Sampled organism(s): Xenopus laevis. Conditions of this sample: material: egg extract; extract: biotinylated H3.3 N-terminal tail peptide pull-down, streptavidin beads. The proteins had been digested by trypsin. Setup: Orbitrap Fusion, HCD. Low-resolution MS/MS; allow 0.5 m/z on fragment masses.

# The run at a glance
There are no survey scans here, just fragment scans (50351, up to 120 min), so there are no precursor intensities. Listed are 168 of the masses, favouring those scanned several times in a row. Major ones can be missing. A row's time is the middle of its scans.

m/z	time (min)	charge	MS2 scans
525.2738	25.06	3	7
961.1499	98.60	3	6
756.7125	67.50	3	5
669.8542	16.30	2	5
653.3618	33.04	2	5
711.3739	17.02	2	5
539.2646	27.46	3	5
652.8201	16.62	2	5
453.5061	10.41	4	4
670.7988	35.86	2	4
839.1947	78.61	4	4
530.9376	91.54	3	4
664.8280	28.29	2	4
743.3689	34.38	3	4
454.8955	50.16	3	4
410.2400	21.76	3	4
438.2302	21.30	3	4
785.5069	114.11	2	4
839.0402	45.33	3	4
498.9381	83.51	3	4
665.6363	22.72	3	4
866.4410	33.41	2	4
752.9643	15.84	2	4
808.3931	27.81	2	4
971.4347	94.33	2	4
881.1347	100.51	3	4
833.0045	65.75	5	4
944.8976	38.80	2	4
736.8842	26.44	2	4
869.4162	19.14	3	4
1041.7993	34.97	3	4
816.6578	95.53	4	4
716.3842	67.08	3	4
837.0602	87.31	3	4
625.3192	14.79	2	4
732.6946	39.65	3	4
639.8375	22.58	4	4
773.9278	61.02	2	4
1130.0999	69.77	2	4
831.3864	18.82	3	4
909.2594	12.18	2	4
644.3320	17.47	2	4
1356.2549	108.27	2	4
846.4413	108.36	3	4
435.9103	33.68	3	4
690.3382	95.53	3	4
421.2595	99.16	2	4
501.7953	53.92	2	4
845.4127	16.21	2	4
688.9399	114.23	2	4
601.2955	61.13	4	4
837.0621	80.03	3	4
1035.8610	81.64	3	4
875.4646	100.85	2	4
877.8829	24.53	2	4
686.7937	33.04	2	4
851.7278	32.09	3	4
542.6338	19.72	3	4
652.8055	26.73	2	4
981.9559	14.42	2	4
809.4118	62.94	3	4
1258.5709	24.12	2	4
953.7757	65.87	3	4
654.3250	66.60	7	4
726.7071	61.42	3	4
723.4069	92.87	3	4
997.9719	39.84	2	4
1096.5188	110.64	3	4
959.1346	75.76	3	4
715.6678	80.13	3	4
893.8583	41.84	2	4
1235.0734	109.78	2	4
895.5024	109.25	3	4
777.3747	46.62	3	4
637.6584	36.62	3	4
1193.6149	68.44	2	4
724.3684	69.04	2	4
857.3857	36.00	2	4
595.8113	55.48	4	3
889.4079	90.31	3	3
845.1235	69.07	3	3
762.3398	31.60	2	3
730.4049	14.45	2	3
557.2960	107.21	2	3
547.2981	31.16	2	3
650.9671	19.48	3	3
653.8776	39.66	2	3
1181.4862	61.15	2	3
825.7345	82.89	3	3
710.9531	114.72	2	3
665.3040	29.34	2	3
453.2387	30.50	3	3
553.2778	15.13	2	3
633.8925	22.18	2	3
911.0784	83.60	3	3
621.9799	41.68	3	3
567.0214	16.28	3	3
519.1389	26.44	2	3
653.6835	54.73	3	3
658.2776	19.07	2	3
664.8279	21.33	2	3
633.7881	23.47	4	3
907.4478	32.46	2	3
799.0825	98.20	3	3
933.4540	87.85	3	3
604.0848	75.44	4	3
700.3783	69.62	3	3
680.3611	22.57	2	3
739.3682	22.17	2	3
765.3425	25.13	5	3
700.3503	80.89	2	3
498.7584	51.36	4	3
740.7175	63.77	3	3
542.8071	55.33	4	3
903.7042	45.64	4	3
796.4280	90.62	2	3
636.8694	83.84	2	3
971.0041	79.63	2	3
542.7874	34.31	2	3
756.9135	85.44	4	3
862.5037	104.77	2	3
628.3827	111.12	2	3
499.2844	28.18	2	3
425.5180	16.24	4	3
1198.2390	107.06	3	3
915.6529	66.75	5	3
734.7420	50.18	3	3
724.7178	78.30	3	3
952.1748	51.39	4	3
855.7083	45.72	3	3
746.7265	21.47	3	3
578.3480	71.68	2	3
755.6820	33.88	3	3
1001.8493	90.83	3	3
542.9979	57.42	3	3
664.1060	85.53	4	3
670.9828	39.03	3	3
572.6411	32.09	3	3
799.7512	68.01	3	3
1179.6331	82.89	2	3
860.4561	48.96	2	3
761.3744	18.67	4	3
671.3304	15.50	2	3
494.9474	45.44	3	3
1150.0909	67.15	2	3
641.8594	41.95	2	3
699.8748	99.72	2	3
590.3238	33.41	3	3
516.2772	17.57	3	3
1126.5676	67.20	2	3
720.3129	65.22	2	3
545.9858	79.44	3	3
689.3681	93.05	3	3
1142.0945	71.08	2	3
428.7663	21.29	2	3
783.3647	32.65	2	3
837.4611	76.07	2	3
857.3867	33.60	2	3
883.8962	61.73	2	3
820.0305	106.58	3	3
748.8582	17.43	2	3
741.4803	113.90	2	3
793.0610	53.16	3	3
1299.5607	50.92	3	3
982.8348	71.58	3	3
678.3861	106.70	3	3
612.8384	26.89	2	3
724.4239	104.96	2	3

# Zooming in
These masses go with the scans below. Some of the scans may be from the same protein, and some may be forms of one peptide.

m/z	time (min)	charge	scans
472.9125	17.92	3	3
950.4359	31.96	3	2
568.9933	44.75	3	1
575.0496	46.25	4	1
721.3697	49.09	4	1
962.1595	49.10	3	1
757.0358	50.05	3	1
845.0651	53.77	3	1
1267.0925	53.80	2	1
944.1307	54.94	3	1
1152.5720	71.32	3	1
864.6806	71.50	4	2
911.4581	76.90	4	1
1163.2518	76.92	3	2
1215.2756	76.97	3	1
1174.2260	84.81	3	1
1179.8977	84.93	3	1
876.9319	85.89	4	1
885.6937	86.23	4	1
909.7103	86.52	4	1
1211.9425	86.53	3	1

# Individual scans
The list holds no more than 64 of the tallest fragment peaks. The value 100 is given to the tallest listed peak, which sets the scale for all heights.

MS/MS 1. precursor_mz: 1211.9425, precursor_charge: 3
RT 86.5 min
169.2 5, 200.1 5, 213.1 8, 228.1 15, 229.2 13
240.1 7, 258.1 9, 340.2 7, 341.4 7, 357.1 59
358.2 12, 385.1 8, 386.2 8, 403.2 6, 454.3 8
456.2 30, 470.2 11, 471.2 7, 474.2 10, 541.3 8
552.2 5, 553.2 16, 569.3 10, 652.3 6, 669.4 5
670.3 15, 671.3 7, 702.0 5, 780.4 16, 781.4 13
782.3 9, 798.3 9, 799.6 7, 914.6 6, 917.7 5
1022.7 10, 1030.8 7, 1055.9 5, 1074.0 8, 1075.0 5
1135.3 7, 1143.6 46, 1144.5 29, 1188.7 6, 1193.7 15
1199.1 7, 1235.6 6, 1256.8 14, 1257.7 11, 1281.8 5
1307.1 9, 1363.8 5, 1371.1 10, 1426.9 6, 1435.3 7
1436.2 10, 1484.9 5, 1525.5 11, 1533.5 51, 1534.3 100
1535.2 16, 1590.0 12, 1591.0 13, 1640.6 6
Sequences that fit:
1) VEQVLPVEQVQVPEPERFELEMDDQPVAQQK (99%)
Annotation: y2-NH3 at 258.1 | b3-NH3 at 340.2 | b3 at 357.1 | b3 M+1 at 358.2 | y3-H2O at 385.1 | y3 at 403.2 | b4 at 456.2 | y4 at 474.2 | a5 at 541.3 | b5-NH3 at 552.2 | b5 at 569.3 | y6-H2O at 652.3 | y6 at 670.3 | y6 M+1 at 671.3 | y7-H2O at 780.4 | y7 at 798.3 | y15++ at 917.7 | y26+++ or b9 at 1022.7 | y19++ at 1143.6 | y22++ at 1307.1 | y23++ at 1371.1 | y24++ at 1435.3 | y25++ at 1484.9 | y26++ at 1533.5 | y27++ at 1590.0

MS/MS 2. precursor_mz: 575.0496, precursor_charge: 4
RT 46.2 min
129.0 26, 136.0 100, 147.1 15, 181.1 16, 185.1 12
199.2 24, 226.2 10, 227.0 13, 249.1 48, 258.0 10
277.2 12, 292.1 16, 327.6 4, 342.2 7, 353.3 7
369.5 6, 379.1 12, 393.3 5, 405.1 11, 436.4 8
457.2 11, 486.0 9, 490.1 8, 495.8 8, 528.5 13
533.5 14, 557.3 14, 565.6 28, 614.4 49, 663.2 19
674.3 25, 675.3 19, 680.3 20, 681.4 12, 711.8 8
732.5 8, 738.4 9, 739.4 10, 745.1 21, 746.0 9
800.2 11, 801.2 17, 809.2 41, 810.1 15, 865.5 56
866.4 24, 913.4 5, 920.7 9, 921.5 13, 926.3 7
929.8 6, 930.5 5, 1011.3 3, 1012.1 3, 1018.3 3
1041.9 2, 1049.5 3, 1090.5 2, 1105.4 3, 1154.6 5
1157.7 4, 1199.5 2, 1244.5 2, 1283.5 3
Sequences that fit:
1) YLYQLQETEKEDLIREAR (99%)
Annotation: Y immonium at 136.0 | a2 at 249.1 | b2 at 277.2 | y9++ at 565.6 | y11++ at 680.3 | y6-H2O at 739.4 | y12++ at 745.1 | y13++ at 809.2 | y14++ at 865.5 | b7-NH3 at 921.5 | y15++ at 929.8 | y16++ at 1011.3

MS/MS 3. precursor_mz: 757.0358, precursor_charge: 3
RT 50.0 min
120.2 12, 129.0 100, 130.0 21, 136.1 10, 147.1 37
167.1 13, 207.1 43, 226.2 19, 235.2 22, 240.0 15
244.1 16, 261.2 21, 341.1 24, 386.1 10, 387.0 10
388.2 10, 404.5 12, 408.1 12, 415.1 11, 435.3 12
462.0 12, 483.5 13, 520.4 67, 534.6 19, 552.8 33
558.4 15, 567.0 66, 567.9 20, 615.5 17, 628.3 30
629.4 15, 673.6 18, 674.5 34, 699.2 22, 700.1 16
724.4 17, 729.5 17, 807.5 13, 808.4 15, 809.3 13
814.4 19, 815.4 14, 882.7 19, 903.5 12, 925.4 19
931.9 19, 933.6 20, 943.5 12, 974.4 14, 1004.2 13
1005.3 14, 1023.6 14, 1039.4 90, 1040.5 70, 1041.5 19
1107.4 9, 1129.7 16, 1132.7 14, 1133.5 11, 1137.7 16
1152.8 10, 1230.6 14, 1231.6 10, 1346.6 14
Sequences that fit:
1) KQEELKS(+79.97)PPLPQDSGFFNK (95%)
Annotation: b2++ or y1-H2O at 129.0 | y1 at 147.1 | y2-NH3 at 244.1 | y2 at 261.2 | b3 at 386.1 | y3 at 408.1 | b8-H3PO4++ or b7++ at 462.0 | y9++ at 520.4 | b10-H3PO4++ at 567.0 | b5 at 628.3 | b5 M+1 at 629.4 | y6 at 699.2 | prec-H3PO4+++ at 724.4 | y7 at 814.4 | b16-H3PO4++ at 882.7 | y8-NH3 at 925.4 | b16++ at 931.9 | y16-H2O++ at 933.6 | b17++ at 1005.3 | y9 at 1039.4 | y9 M+1 at 1040.5 | b10-H3PO4 at 1132.7 | b10-H3PO4 M+1 at 1133.5 | b10 at 1230.6 | b10 M+1 at 1231.6 | y12 at 1346.6

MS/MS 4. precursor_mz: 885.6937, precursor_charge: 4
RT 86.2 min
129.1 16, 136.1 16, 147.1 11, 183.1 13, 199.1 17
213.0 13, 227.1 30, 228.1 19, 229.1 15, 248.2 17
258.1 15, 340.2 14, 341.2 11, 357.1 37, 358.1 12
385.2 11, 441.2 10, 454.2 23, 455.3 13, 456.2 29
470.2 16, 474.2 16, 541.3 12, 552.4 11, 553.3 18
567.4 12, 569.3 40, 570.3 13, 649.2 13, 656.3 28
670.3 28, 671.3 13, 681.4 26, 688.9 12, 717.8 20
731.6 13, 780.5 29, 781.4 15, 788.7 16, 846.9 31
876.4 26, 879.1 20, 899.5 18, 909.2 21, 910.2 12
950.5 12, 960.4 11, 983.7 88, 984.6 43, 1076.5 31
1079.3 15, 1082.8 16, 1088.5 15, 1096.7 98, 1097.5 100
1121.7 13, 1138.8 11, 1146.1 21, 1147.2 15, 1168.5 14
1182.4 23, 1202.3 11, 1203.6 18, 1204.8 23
Sequences that fit:
1) VEQVLPVEQVQVPEPEISELEMDDHPVAQQK (90%)
Annotation: y1 at 147.1 | y2-NH3 at 258.1 | b3-NH3 at 340.2 | b3 at 357.1 | b3 M+1 at 358.1 | y3-H2O at 385.2 | b4 at 456.2 | y4 at 474.2 | a5 at 541.3 | b5 at 569.3 | b5 M+1 at 570.3 | b6-NH3 or y11++ at 649.2 | y17+++ at 656.3 | y6 at 670.3 | y6 M+1 at 671.3 | y19+++ at 731.6 | b8-H2O at 876.4 | y17++ at 983.7 | y19++ at 1096.7 | b10 at 1121.7 | y20++ at 1146.1 | y10 at 1168.5

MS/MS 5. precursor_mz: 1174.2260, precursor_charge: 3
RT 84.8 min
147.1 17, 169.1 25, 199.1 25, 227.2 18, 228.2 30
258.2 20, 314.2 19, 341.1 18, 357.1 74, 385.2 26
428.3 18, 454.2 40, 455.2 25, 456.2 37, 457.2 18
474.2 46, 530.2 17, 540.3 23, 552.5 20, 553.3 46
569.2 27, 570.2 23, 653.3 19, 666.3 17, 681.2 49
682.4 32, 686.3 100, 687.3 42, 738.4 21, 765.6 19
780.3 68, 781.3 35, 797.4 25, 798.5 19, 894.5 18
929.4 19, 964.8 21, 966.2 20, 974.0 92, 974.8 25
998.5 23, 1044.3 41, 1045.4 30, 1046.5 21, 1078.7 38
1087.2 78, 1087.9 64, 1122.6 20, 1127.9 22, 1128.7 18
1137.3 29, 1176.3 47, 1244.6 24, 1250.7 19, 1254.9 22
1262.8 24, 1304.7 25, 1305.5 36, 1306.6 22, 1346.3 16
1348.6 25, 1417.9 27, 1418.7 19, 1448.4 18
Sequences that fit:
1) VEQVLPVEQVQVPEPESSELEMDDQPDAQQK (99%)
Annotation: y1 at 147.1 | y2-NH3 at 258.2 | b3 at 357.1 | y3-H2O at 385.2 | a4 at 428.3 | b4 at 456.2 | y4 at 474.2 | b5 at 569.2 | b6 at 666.3 | y6 at 686.3 | y6 M+1 at 687.3 | y7-NH3 at 797.4 | b8 at 894.5 | y8 at 929.4 | y17++ at 974.0 | y9 at 1044.3 | y9 M+1 at 1045.4 | y19++ at 1087.2 | b12 at 1348.6

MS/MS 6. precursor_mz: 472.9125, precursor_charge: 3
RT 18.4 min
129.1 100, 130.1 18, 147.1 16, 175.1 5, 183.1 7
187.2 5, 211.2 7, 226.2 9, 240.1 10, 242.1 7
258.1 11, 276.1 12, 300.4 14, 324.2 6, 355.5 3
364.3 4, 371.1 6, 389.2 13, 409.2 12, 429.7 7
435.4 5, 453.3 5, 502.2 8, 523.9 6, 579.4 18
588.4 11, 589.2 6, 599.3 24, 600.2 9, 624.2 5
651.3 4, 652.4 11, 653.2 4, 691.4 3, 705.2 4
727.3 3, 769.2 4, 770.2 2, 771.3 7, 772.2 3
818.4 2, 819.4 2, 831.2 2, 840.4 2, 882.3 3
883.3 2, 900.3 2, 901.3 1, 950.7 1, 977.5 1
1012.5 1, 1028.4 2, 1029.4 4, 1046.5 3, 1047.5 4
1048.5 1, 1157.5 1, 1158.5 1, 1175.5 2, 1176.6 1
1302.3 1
Sequences that fit:
1) QEDPERKYPVR (95%)
Annotation: y1 at 175.1 | b2-H2O at 240.1 | b2 at 258.1 | b5++ at 300.4 | y3 at 371.1 | b4-NH3 at 453.3 | b8++ at 523.9 | b5 at 599.3 | b5 M+1 at 600.2 | y6 at 818.4 | b8-H2O at 1028.4 | b8 at 1046.5

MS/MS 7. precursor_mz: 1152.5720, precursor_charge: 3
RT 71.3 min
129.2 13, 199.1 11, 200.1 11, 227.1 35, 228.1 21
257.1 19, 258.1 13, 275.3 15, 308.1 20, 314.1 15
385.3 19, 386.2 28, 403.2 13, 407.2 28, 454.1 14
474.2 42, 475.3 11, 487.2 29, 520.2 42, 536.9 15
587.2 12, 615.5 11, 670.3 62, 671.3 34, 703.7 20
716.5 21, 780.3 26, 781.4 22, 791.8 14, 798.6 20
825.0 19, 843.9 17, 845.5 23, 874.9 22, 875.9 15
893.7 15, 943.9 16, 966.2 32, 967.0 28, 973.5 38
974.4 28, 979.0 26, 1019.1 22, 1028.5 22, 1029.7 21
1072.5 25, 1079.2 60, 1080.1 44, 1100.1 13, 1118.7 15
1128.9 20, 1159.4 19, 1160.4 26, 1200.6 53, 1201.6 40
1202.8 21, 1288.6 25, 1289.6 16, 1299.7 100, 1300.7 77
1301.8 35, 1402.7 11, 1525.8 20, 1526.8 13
Sequences that fit:
1) VAHVLPVEQVQVPEPESSELEMDDQPVAQQK (99%)
Annotation: y2-H2O at 257.1 | y2 at 275.3 | b3 at 308.1 | y3-NH3 at 386.2 | y3 at 403.2 | b4 at 407.2 | y4 at 474.2 | y4 M+1 at 475.3 | b9++ at 487.2 | b5 at 520.2 | b10++ at 536.9 | y6 at 670.3 | y6 M+1 at 671.3 | b7 at 716.5 | y15-H2O++ at 843.9 | b8 at 845.5 | y17++ at 966.2 | b9 at 973.5 | b9 M+1 at 974.4 | b19-H2O++ at 1019.1 | y9 at 1028.5 | b10 at 1072.5 | y19++ at 1079.2 | y20++ at 1128.9 | y10 at 1159.4 | b11 at 1200.6 | b11 M+1 at 1201.6 | y11 at 1288.6 | y11 M+1 at 1289.6 | b12 at 1299.7 | b12 M+1 at 1300.7 | b14 at 1525.8 | b14 M+1 at 1526.8

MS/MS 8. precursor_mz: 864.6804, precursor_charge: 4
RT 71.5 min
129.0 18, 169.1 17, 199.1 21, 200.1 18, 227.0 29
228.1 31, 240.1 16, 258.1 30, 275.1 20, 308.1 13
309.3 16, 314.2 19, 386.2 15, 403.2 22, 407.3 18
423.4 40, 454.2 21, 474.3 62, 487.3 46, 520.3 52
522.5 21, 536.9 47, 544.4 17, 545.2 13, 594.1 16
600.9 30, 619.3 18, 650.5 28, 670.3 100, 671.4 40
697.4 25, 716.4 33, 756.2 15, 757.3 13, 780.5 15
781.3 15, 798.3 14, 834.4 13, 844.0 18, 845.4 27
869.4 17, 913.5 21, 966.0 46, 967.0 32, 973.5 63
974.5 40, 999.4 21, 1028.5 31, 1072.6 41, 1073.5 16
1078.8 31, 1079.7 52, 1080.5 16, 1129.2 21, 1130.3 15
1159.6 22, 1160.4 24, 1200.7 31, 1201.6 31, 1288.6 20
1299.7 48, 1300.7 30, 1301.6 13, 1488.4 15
The same neutral mass as scan 7, in a different charge state and at about the same time. The peaks in common include that scan's y3, y4, y6, y9, y10, y11, y17++ and y19++.
Sequences that fit:
1) VAHVLPVEQVQVPEPESSELEMDDQPVAQQK (99%)
Annotation: y1-H2O at 129.0 | y2-NH3 at 258.1 | y2 at 275.1 | b3 at 308.1 | b6++ at 309.3 | y3-NH3 at 386.2 | y3 at 403.2 | b4 at 407.3 | b8++ at 423.4 | y4 at 474.3 | b9++ at 487.3 | b5 at 520.3 | b10++ at 536.9 | b11++ at 600.9 | b12++ at 650.5 | y6 at 670.3 | y6 M+1 at 671.4 | b7 at 716.4 | y7-H2O at 780.5 | y7 at 798.3 | y15-H2O++ at 844.0 | b8 at 845.4 | y8 at 913.5 | y17++ at 966.0 | b9 at 973.5 | b9 M+1 at 974.5 | y9 at 1028.5 | b10 at 1072.6 | b10 M+1 at 1073.5 | y19++ at 1078.8 | y10 at 1159.6 | b11 at 1200.7 | y11 at 1288.6 | b12 at 1299.7 | b12 M+1 at 1300.7

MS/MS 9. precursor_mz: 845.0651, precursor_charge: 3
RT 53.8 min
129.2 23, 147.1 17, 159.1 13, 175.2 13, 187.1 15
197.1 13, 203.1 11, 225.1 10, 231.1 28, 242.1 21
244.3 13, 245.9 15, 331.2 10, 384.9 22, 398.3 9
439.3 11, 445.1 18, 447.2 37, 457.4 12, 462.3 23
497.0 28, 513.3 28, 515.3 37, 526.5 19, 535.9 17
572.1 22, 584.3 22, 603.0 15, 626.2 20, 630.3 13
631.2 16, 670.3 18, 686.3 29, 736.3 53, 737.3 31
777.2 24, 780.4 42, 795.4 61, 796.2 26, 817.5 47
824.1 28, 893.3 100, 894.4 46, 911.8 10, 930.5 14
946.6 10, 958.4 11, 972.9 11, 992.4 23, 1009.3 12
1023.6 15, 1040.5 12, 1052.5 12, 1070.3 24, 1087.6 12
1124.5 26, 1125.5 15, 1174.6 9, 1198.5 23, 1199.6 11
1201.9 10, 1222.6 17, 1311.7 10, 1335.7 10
Sequences that fit:
1) IQQSDNPTGEQITEVPNS(+79.97)PATVK (98%)
Annotation: y1 at 147.1 | b2-NH3 at 225.1 | b2 at 242.1 | y2 at 245.9 | y8++ at 447.2 | b4 at 457.4 | y5 at 515.3 | b5 at 572.1 | y6-H3PO4 at 584.3 | b6 at 686.3 | y8-H3PO4 at 795.4 | y8 at 893.3 | y8 M+1 at 894.4 | y9 at 992.4 | y10-H3PO4 at 1023.6 | b10-H2O at 1052.5 | b10 at 1070.3 | y11-H3PO4 at 1124.5 | y11-H3PO4 M+1 at 1125.5 | b11 at 1198.5 | b11 M+1 at 1199.6 | y11 at 1222.6 | b12 at 1311.7 | y12 at 1335.7

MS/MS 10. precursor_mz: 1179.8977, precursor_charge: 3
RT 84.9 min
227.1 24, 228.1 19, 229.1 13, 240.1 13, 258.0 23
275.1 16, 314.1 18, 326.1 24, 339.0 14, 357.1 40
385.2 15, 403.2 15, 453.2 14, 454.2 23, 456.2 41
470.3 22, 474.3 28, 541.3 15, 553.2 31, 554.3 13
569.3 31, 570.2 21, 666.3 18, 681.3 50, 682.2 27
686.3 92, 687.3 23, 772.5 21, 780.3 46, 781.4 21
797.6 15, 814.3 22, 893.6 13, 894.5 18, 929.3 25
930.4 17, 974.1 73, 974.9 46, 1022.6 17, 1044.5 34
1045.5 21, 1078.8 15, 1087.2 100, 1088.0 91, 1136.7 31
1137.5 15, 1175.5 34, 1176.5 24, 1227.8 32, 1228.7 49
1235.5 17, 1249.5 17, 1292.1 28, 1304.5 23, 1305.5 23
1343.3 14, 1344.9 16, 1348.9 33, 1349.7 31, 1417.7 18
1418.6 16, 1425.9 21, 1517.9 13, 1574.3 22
Sequences that fit:
1) VEQVLPVEQVQVP(+15.99)EPESSELEMDDQPDAQQK selected as M+1 (55%)
2) VEQVLP(+15.99)VEQVQVPEPESSELEMDDQPDAQQK selected as M+1 (35%)
3) VEQVLPVEQVQVPEPESSELEM(+15.99)DDQPDAQQK selected as M+1 (5%)
These differ only in where the modification sits.
Annotation for the first candidate: y2-NH3 at 258.0 | y2 at 275.1 | b3 at 357.1 | y3-H2O at 385.2 | y3 at 403.2 | b4 at 456.2 | y4 at 474.3 | b5 at 569.3 | b6 at 666.3 | y6 at 686.3 | y6 M+1 at 687.3 | y7 at 814.3 | b8 at 894.5 | y8 at 929.3 | y8 M+1 at 930.4 | y17++ at 974.1 | b9 at 1022.6 | y9 at 1044.5 | y9 M+1 at 1045.5 | y10 at 1175.5 | y10 M+1 at 1176.5 | y11 at 1304.5 | y11 M+1 at 1305.5 | y12 at 1417.7 | y12 M+1 at 1418.6

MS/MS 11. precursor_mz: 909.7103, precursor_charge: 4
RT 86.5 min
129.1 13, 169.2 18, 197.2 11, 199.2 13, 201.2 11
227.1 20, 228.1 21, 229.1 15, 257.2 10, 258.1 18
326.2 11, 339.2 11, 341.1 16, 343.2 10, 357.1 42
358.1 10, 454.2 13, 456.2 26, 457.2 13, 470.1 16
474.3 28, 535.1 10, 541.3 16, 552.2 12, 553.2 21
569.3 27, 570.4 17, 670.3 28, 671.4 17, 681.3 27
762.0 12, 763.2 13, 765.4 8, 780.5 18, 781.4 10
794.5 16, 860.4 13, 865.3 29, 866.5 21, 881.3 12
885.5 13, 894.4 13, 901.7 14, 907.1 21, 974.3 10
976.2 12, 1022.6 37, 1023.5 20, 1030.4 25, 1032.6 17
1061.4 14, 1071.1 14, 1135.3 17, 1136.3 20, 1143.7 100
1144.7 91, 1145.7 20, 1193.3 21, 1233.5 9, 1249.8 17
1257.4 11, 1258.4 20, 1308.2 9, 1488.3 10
Sequences that fit:
1) VEQVLPVEQVQVPEPERFELEMDDQPVAQQK selected as M+2 (90%)
Annotation: a2 at 201.2 | y2-H2O at 257.2 | y2-NH3 at 258.1 | b3-H2O at 339.2 | b3 at 357.1 | b3 M+1 at 358.1 | b4 at 456.2 | y4 at 474.3 | a5 at 541.3 | b5-NH3 at 552.2 | b5 at 569.3 | y6 at 670.3 | b7 at 765.4 | y7-H2O at 780.5 | b8 at 894.4 | b9 or y26+++ at 1022.6 | y17++ at 1030.4 | y19++ at 1143.7 | y20++ at 1193.3 | b11 at 1249.8

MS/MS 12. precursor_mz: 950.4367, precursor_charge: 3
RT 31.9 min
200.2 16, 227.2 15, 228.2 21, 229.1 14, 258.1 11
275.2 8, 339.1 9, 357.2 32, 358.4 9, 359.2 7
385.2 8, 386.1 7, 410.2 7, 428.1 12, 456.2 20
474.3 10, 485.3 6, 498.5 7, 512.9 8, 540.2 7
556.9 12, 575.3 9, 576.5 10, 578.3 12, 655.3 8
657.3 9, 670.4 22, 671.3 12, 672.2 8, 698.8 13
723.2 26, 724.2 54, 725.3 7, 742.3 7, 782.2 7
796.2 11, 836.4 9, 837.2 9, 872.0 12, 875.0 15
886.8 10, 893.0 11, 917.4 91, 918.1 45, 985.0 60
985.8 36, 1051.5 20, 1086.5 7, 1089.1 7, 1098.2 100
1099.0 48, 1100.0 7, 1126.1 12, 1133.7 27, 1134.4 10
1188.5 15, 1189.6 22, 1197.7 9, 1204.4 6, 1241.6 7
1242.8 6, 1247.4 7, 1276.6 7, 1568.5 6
Sequences that fit:
1) VEQVQAPEPESSEQEMEDHPVAQQK (99%)
Annotation: y2-NH3 at 258.1 | y2 at 275.2 | b3-H2O at 339.1 | b3 at 357.2 | y3-H2O at 385.2 | b4 at 456.2 | y4 at 474.3 | b6 at 655.3 | y17+++ at 657.3 | y6 at 670.4 | y6 M+1 at 671.3 | y15++ at 872.0 | y24+++ at 917.4 | y17++ at 985.0 | y9 at 1051.5 | y19-H2O++ at 1089.1 | y19++ at 1098.2 | y20++ at 1133.7 | b21++ or y21-H2O++ at 1188.5 | y21++ at 1197.7 | y22++ at 1247.4

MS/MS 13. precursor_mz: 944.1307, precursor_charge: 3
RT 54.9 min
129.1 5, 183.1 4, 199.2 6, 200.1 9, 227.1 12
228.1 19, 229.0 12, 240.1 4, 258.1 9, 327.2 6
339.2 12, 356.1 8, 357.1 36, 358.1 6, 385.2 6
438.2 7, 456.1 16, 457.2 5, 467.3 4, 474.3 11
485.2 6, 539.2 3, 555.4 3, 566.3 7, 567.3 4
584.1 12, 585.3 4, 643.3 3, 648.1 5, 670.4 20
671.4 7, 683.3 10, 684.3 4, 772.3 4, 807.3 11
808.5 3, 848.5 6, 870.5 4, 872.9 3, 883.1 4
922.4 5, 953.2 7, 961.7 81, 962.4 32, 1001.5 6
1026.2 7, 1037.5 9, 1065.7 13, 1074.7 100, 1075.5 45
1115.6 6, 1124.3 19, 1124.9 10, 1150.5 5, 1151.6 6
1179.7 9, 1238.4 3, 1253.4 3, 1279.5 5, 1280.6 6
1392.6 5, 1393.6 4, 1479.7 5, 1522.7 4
Sequences that fit:
1) VEQVQVPEPESSELEIDDHPVAQQK (99%)
Annotation: y1-H2O at 129.1 | y2-NH3 at 258.1 | b3-H2O at 339.2 | b3 at 357.1 | b3 M+1 at 358.1 | y3-H2O at 385.2 | b4-H2O at 438.2 | b4 at 456.1 | y4 at 474.3 | b5-H2O at 566.3 | b5 at 584.1 | b5 M+1 at 585.3 | y6 at 670.4 | y6 M+1 at 671.4 | b6 at 683.3 | b6 M+1 at 684.3 | y7 at 807.3 | y7 M+1 at 808.5 | y15++ at 848.5 | y8 at 922.4 | y17++ at 961.7 | y18++ at 1026.2 | y9 at 1037.5 | y19-H2O++ at 1065.7 | y19++ at 1074.7 | y20++ at 1124.3 | y10 at 1150.5 | y11 at 1279.5 | y12 at 1392.6 | y12 M+1 at 1393.6

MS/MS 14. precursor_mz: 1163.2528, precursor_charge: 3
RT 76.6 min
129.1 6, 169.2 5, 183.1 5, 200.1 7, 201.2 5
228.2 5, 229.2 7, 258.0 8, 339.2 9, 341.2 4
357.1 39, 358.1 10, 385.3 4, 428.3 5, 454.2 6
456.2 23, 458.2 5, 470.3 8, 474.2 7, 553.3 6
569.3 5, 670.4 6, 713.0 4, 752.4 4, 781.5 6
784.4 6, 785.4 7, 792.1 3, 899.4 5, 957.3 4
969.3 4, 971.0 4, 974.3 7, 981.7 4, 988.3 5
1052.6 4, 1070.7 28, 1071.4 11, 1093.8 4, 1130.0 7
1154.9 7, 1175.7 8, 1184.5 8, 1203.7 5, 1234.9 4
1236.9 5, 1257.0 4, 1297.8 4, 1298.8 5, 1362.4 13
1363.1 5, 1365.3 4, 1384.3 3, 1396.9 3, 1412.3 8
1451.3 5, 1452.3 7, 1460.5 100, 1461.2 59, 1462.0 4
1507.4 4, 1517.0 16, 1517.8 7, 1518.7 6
Sequences that fit:
1) VEQVLPVEQVQVPEPERSELGMDDNPVAQQK (90%)
Annotation: b2 at 229.2 | b3-H2O at 339.2 | b3 at 357.1 | b3 M+1 at 358.1 | y3-H2O at 385.3 | b4 at 456.2 | y4 at 474.2 | b5 at 569.3 | y6 at 670.4 | y7 at 784.4 | y8 at 899.4 | y17++ at 957.3 | y19++ at 1070.7 | y24++ at 1362.4 | y26++ at 1460.5 | y27++ at 1517.0

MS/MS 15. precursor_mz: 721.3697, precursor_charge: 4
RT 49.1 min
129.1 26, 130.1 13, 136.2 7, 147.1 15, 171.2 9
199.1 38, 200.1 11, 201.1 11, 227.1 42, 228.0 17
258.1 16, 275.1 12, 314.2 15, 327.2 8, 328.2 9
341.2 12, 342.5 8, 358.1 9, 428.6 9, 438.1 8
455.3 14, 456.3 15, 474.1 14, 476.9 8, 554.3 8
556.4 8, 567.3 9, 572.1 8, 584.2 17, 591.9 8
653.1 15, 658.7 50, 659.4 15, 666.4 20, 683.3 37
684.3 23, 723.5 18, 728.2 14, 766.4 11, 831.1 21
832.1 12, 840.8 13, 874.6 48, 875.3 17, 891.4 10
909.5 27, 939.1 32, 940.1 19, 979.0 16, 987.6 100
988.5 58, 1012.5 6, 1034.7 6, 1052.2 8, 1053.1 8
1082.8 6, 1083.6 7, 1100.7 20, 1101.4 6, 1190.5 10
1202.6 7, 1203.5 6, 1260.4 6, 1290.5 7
Sequences that fit:
1) VEKVQVPEPESSELEMDNRLVAQQK (99%)
Annotation: y1 at 147.1 | a2 at 201.1 | y2-NH3 at 258.1 | y2 at 275.1 | b6++ at 342.5 | b4-H2O at 438.1 | b8++ at 455.3 | b4 at 456.3 | y4 at 474.1 | y14+++ at 554.3 | y5-NH3 or a5 at 556.4 | b5-NH3 at 567.3 | b5 at 584.2 | y17+++ at 658.7 | b6-NH3 or y11++ at 666.4 | b6 at 683.3 | y14++ at 831.1 | b15++ at 840.8 | y15++ at 874.6 | b8-H2O at 891.4 | b8 at 909.5 | y16++ at 939.1 | y17++ at 987.6 | y18++ at 1052.2 | y19++ at 1100.7 | y10 at 1202.6 | y10 M+1 at 1203.5

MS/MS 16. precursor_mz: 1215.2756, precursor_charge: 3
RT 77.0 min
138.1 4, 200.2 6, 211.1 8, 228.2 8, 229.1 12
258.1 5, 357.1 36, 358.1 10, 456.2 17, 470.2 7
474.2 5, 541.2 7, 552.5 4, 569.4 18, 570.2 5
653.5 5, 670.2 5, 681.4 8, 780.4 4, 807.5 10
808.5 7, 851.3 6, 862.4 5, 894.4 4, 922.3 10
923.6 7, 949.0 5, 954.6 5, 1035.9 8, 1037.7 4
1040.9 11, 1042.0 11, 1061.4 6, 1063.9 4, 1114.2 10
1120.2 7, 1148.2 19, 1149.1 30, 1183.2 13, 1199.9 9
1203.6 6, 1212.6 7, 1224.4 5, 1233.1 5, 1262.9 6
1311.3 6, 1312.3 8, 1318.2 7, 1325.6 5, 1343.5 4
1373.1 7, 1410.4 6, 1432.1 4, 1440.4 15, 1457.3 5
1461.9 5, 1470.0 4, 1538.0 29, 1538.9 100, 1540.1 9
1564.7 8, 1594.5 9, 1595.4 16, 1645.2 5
Sequences that fit:
1) VEQVLPVEQVQVPEPERFELEMDDHPVAQQK selected as M+1 (95%)
Annotation: y2++ at 138.1 | b2-H2O at 211.1 | b2 at 229.1 | y2-NH3 at 258.1 | b3 at 357.1 | b3 M+1 at 358.1 | b4 at 456.2 | y4 at 474.2 | b5 at 569.4 | b5 M+1 at 570.2 | y6 at 670.2 | y7 at 807.5 | b8 at 894.4 | y8 or y15++ at 922.3 | y19++ at 1148.2 | y22++ at 1311.3 | y26++ at 1538.0 | y27++ at 1594.5

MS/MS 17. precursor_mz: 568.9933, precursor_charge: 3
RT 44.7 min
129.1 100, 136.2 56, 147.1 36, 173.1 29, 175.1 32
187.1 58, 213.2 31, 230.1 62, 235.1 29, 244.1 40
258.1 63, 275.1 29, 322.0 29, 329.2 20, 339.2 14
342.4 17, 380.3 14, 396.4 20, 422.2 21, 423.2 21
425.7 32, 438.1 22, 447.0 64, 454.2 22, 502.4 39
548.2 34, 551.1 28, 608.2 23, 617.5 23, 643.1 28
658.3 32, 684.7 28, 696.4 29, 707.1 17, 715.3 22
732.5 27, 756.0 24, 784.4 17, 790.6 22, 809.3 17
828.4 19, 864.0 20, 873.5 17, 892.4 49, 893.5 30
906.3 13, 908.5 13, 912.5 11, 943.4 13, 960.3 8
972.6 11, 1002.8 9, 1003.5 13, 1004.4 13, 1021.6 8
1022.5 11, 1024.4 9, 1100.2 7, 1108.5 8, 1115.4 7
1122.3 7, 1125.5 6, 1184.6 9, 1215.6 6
Sequences that fit:
1) TQVELIEPPNPAIKR (90%)
Annotation: y1 at 175.1 | b2 at 230.1 | y4++ at 244.1 | b3 at 329.2 | y8++ at 447.0 | y8 at 892.4 | y8 M+1 at 893.5 | y9 at 1021.6

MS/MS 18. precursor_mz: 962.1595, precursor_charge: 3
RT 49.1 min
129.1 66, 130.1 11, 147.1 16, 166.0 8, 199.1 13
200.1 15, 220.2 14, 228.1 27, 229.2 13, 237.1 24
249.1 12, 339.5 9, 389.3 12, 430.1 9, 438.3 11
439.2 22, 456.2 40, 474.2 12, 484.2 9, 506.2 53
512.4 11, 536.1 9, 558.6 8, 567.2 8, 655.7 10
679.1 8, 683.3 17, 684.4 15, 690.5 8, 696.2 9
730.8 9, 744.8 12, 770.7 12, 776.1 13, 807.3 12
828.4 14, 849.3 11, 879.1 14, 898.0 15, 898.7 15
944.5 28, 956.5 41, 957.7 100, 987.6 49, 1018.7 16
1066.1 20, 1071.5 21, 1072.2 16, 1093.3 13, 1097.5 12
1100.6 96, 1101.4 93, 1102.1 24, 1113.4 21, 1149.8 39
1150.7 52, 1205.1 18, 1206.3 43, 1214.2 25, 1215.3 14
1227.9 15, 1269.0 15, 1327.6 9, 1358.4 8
Sequences that fit:
1) VEKVQVPEPESSELEMDNRLVAQQK selected as M+2 (90%)
Annotation: y1-H2O at 129.1 | y1 at 147.1 | b4-H2O at 438.3 | b4-NH3 at 439.2 | b4 at 456.2 | y4 at 474.2 | b5-NH3 at 567.2 | b6 at 683.3 | y8 at 956.5 | y17++ at 987.6 | y9 at 1071.5 | y19++ at 1100.6 | y20++ at 1149.8 | b21++ or y21-H2O++ at 1205.1 | y21++ at 1214.2 | y23++ at 1327.6

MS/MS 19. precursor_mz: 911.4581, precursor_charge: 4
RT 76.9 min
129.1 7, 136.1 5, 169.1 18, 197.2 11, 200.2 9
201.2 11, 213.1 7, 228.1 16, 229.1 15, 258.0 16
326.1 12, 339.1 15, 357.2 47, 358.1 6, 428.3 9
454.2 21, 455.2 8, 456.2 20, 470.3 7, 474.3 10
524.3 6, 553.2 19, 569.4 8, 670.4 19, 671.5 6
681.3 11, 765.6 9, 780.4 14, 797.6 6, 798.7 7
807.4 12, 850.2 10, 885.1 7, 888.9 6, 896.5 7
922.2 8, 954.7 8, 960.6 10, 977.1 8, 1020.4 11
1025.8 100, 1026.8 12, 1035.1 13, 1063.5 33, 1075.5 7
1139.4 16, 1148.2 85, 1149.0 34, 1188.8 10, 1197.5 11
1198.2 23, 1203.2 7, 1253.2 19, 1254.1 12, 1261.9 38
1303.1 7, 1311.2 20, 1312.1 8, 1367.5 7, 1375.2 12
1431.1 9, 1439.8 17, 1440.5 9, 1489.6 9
Sequences that fit:
1) VEQVLPVEQVQVPEPERFELEMDDHPVAQQK (99%)
Annotation: y1-H2O at 129.1 | a2 at 201.2 | b3-H2O at 339.1 | b3 at 357.2 | b3 M+1 at 358.1 | b4 at 456.2 | y4 at 474.3 | b5 at 569.4 | y6 at 670.4 | y6 M+1 at 671.5 | b7 at 765.6 | y20+++ at 798.7 | y7 at 807.4 | y15++ at 922.2 | y9-NH3 at 1020.4 | y26+++ at 1025.8 | y17++ at 1035.1 | y27+++ at 1063.5 | y19++ at 1148.2 | y20-H2O++ at 1188.8 | y20++ at 1197.5 | y21++ at 1261.9 | y22++ at 1311.2 | y23++ at 1375.2 | y24-NH3++ or y24-H2O++ at 1431.1 | y24++ at 1439.8 | y25++ at 1489.6

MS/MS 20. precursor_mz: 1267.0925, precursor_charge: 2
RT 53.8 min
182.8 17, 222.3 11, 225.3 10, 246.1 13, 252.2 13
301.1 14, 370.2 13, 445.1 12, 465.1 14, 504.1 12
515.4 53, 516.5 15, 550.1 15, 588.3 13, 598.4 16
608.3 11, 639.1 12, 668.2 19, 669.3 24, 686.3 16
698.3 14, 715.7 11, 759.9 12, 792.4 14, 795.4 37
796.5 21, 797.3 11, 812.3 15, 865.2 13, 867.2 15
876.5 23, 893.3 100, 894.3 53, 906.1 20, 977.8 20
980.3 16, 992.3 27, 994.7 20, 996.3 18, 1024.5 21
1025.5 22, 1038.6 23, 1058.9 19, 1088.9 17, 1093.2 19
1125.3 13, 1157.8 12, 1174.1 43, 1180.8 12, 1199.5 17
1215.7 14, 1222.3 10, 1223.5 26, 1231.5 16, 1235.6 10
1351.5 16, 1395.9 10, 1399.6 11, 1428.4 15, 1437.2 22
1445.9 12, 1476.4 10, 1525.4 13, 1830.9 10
Same neutral mass as scan 9, in a different charge state and at about the same time. Shared peaks include that scan's b6, y2, y5, y8, y9 and y11.
Sequences that fit:
1) IQQSDNPTGEQITEVPNS(+79.97)PATVK (90%)
Annotation: b2-NH3 at 225.3 | y2 at 246.1 | b3 at 370.2 | y5 at 515.4 | y5 M+1 at 516.5 | b6-H2O at 668.2 | b6-NH3 at 669.3 | b6 at 686.3 | y7-H3PO4 at 698.3 | y8-H3PO4 at 795.4 | b8-NH3 or y16-H2O++ at 867.2 | y8 at 893.3 | y8 M+1 at 894.3 | y9 at 992.3 | y11 at 1222.3 | y17-NH3 at 1830.9

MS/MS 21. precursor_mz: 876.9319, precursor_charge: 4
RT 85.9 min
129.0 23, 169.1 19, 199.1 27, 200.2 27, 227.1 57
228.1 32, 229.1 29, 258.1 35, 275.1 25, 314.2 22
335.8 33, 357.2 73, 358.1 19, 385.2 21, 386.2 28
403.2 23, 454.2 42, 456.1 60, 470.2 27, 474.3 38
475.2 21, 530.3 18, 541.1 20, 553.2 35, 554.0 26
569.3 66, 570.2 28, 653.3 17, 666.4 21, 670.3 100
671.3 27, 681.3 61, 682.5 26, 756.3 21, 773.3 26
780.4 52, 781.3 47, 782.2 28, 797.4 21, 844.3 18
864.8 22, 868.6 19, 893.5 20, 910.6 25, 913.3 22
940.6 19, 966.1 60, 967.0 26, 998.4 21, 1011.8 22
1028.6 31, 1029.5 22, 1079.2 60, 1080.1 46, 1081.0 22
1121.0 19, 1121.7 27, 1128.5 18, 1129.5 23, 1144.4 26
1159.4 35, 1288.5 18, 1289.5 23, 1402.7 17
Sequences that fit:
1) VEQVLPVEQVQVPEPESSELEMDDQPVAQQK (99%)
Annotation: y1-H2O at 129.0 | y2-NH3 at 258.1 | y2 at 275.1 | y6++ at 335.8 | b3 at 357.2 | b3 M+1 at 358.1 | y3-H2O at 385.2 | y3-NH3 at 386.2 | y3 at 403.2 | b4 at 456.1 | y4 at 474.3 | b5 at 569.3 | b5 M+1 at 570.2 | y6-NH3 at 653.3 | b6 at 666.4 | y6 at 670.3 | y6 M+1 at 671.3 | y7-H2O at 780.4 | y8 at 913.3 | y17++ at 966.1 | y9 at 1028.6 | y9 M+1 at 1029.5 | y19++ at 1079.2 | y20++ at 1128.5 | y10 at 1159.4 | y11 at 1288.5

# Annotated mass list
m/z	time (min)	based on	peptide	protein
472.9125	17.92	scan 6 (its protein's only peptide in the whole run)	QEDPERKYPVR	Uncharacterized protein LOC108704223 (A0A8J1LYQ9) (rests on one peptide)
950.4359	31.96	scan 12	VEQVQAPEPESSEQEMEDHPVAQQK	dlgap5.L
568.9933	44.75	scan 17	TQVELIEPPNPAIKR	gys1.L
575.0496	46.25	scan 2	YLYQLQETEKEDLIREAR	snrnp200.S
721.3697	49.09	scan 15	VEKVQVPEPESSELEMDNRLVAQQK	dlgap5.L
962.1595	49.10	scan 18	VEKVQVPEPESSELEMDNRLVAQQK selected as M+2	dlgap5.L
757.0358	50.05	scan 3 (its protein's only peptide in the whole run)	KQEELKS(+79.97)PPLPQDSGFFNK	gkap1-a (rests on one peptide)
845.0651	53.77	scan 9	IQQSDNPTGEQITEVPNS(+79.97)PATVK	dlgap5.L
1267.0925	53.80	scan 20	IQQSDNPTGEQITEVPNS(+79.97)PATVK	dlgap5.L
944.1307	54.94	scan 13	VEQVQVPEPESSELEIDDHPVAQQK	dlgap5.L
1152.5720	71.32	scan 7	VAHVLPVEQVQVPEPESSELEMDDQPVAQQK	dlgap5.L
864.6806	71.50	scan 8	VAHVLPVEQVQVPEPESSELEMDDQPVAQQK	dlgap5.L
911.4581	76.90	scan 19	VEQVLPVEQVQVPEPERFELEMDDHPVAQQK	dlgap5.L
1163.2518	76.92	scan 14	VEQVLPVEQVQVPEPERSELGMDDNPVAQQK	dlgap5.L
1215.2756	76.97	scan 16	VEQVLPVEQVQVPEPERFELEMDDHPVAQQK selected as M+1	dlgap5.L
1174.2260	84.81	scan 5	VEQVLPVEQVQVPEPESSELEMDDQPDAQQK	dlgap5.L
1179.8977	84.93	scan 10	VEQVLPVEQVQVP(+15.99)EPESSELEMDDQPDAQQK selected as M+1 (site uncertain)	dlgap5.L
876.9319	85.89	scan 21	VEQVLPVEQVQVPEPESSELEMDDQPVAQQK	dlgap5.L
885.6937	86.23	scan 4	VEQVLPVEQVQVPEPEISELEMDDHPVAQQK	dlgap5.L
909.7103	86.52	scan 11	VEQVLPVEQVQVPEPERFELEMDDQPVAQQK selected as M+2	dlgap5.L
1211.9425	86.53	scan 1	VEQVLPVEQVQVPEPERFELEMDDQPVAQQK	dlgap5.L

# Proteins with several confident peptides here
- Scans 1, 4, 5, 7, 8, 9, 10, 11, 12, 13, 14, 15, 16, 18, 19, 20 and 21: 11 peptides of Uncharacterized protein LOC735156 isoform X1 (dlgap5.L, A0A8J1LF02). These scans cover residues 409-439, 577-626, 708-769, 801-831, 894-924, 1016-1046, 1078-1133 and 1399-1421 of its 1599 residues.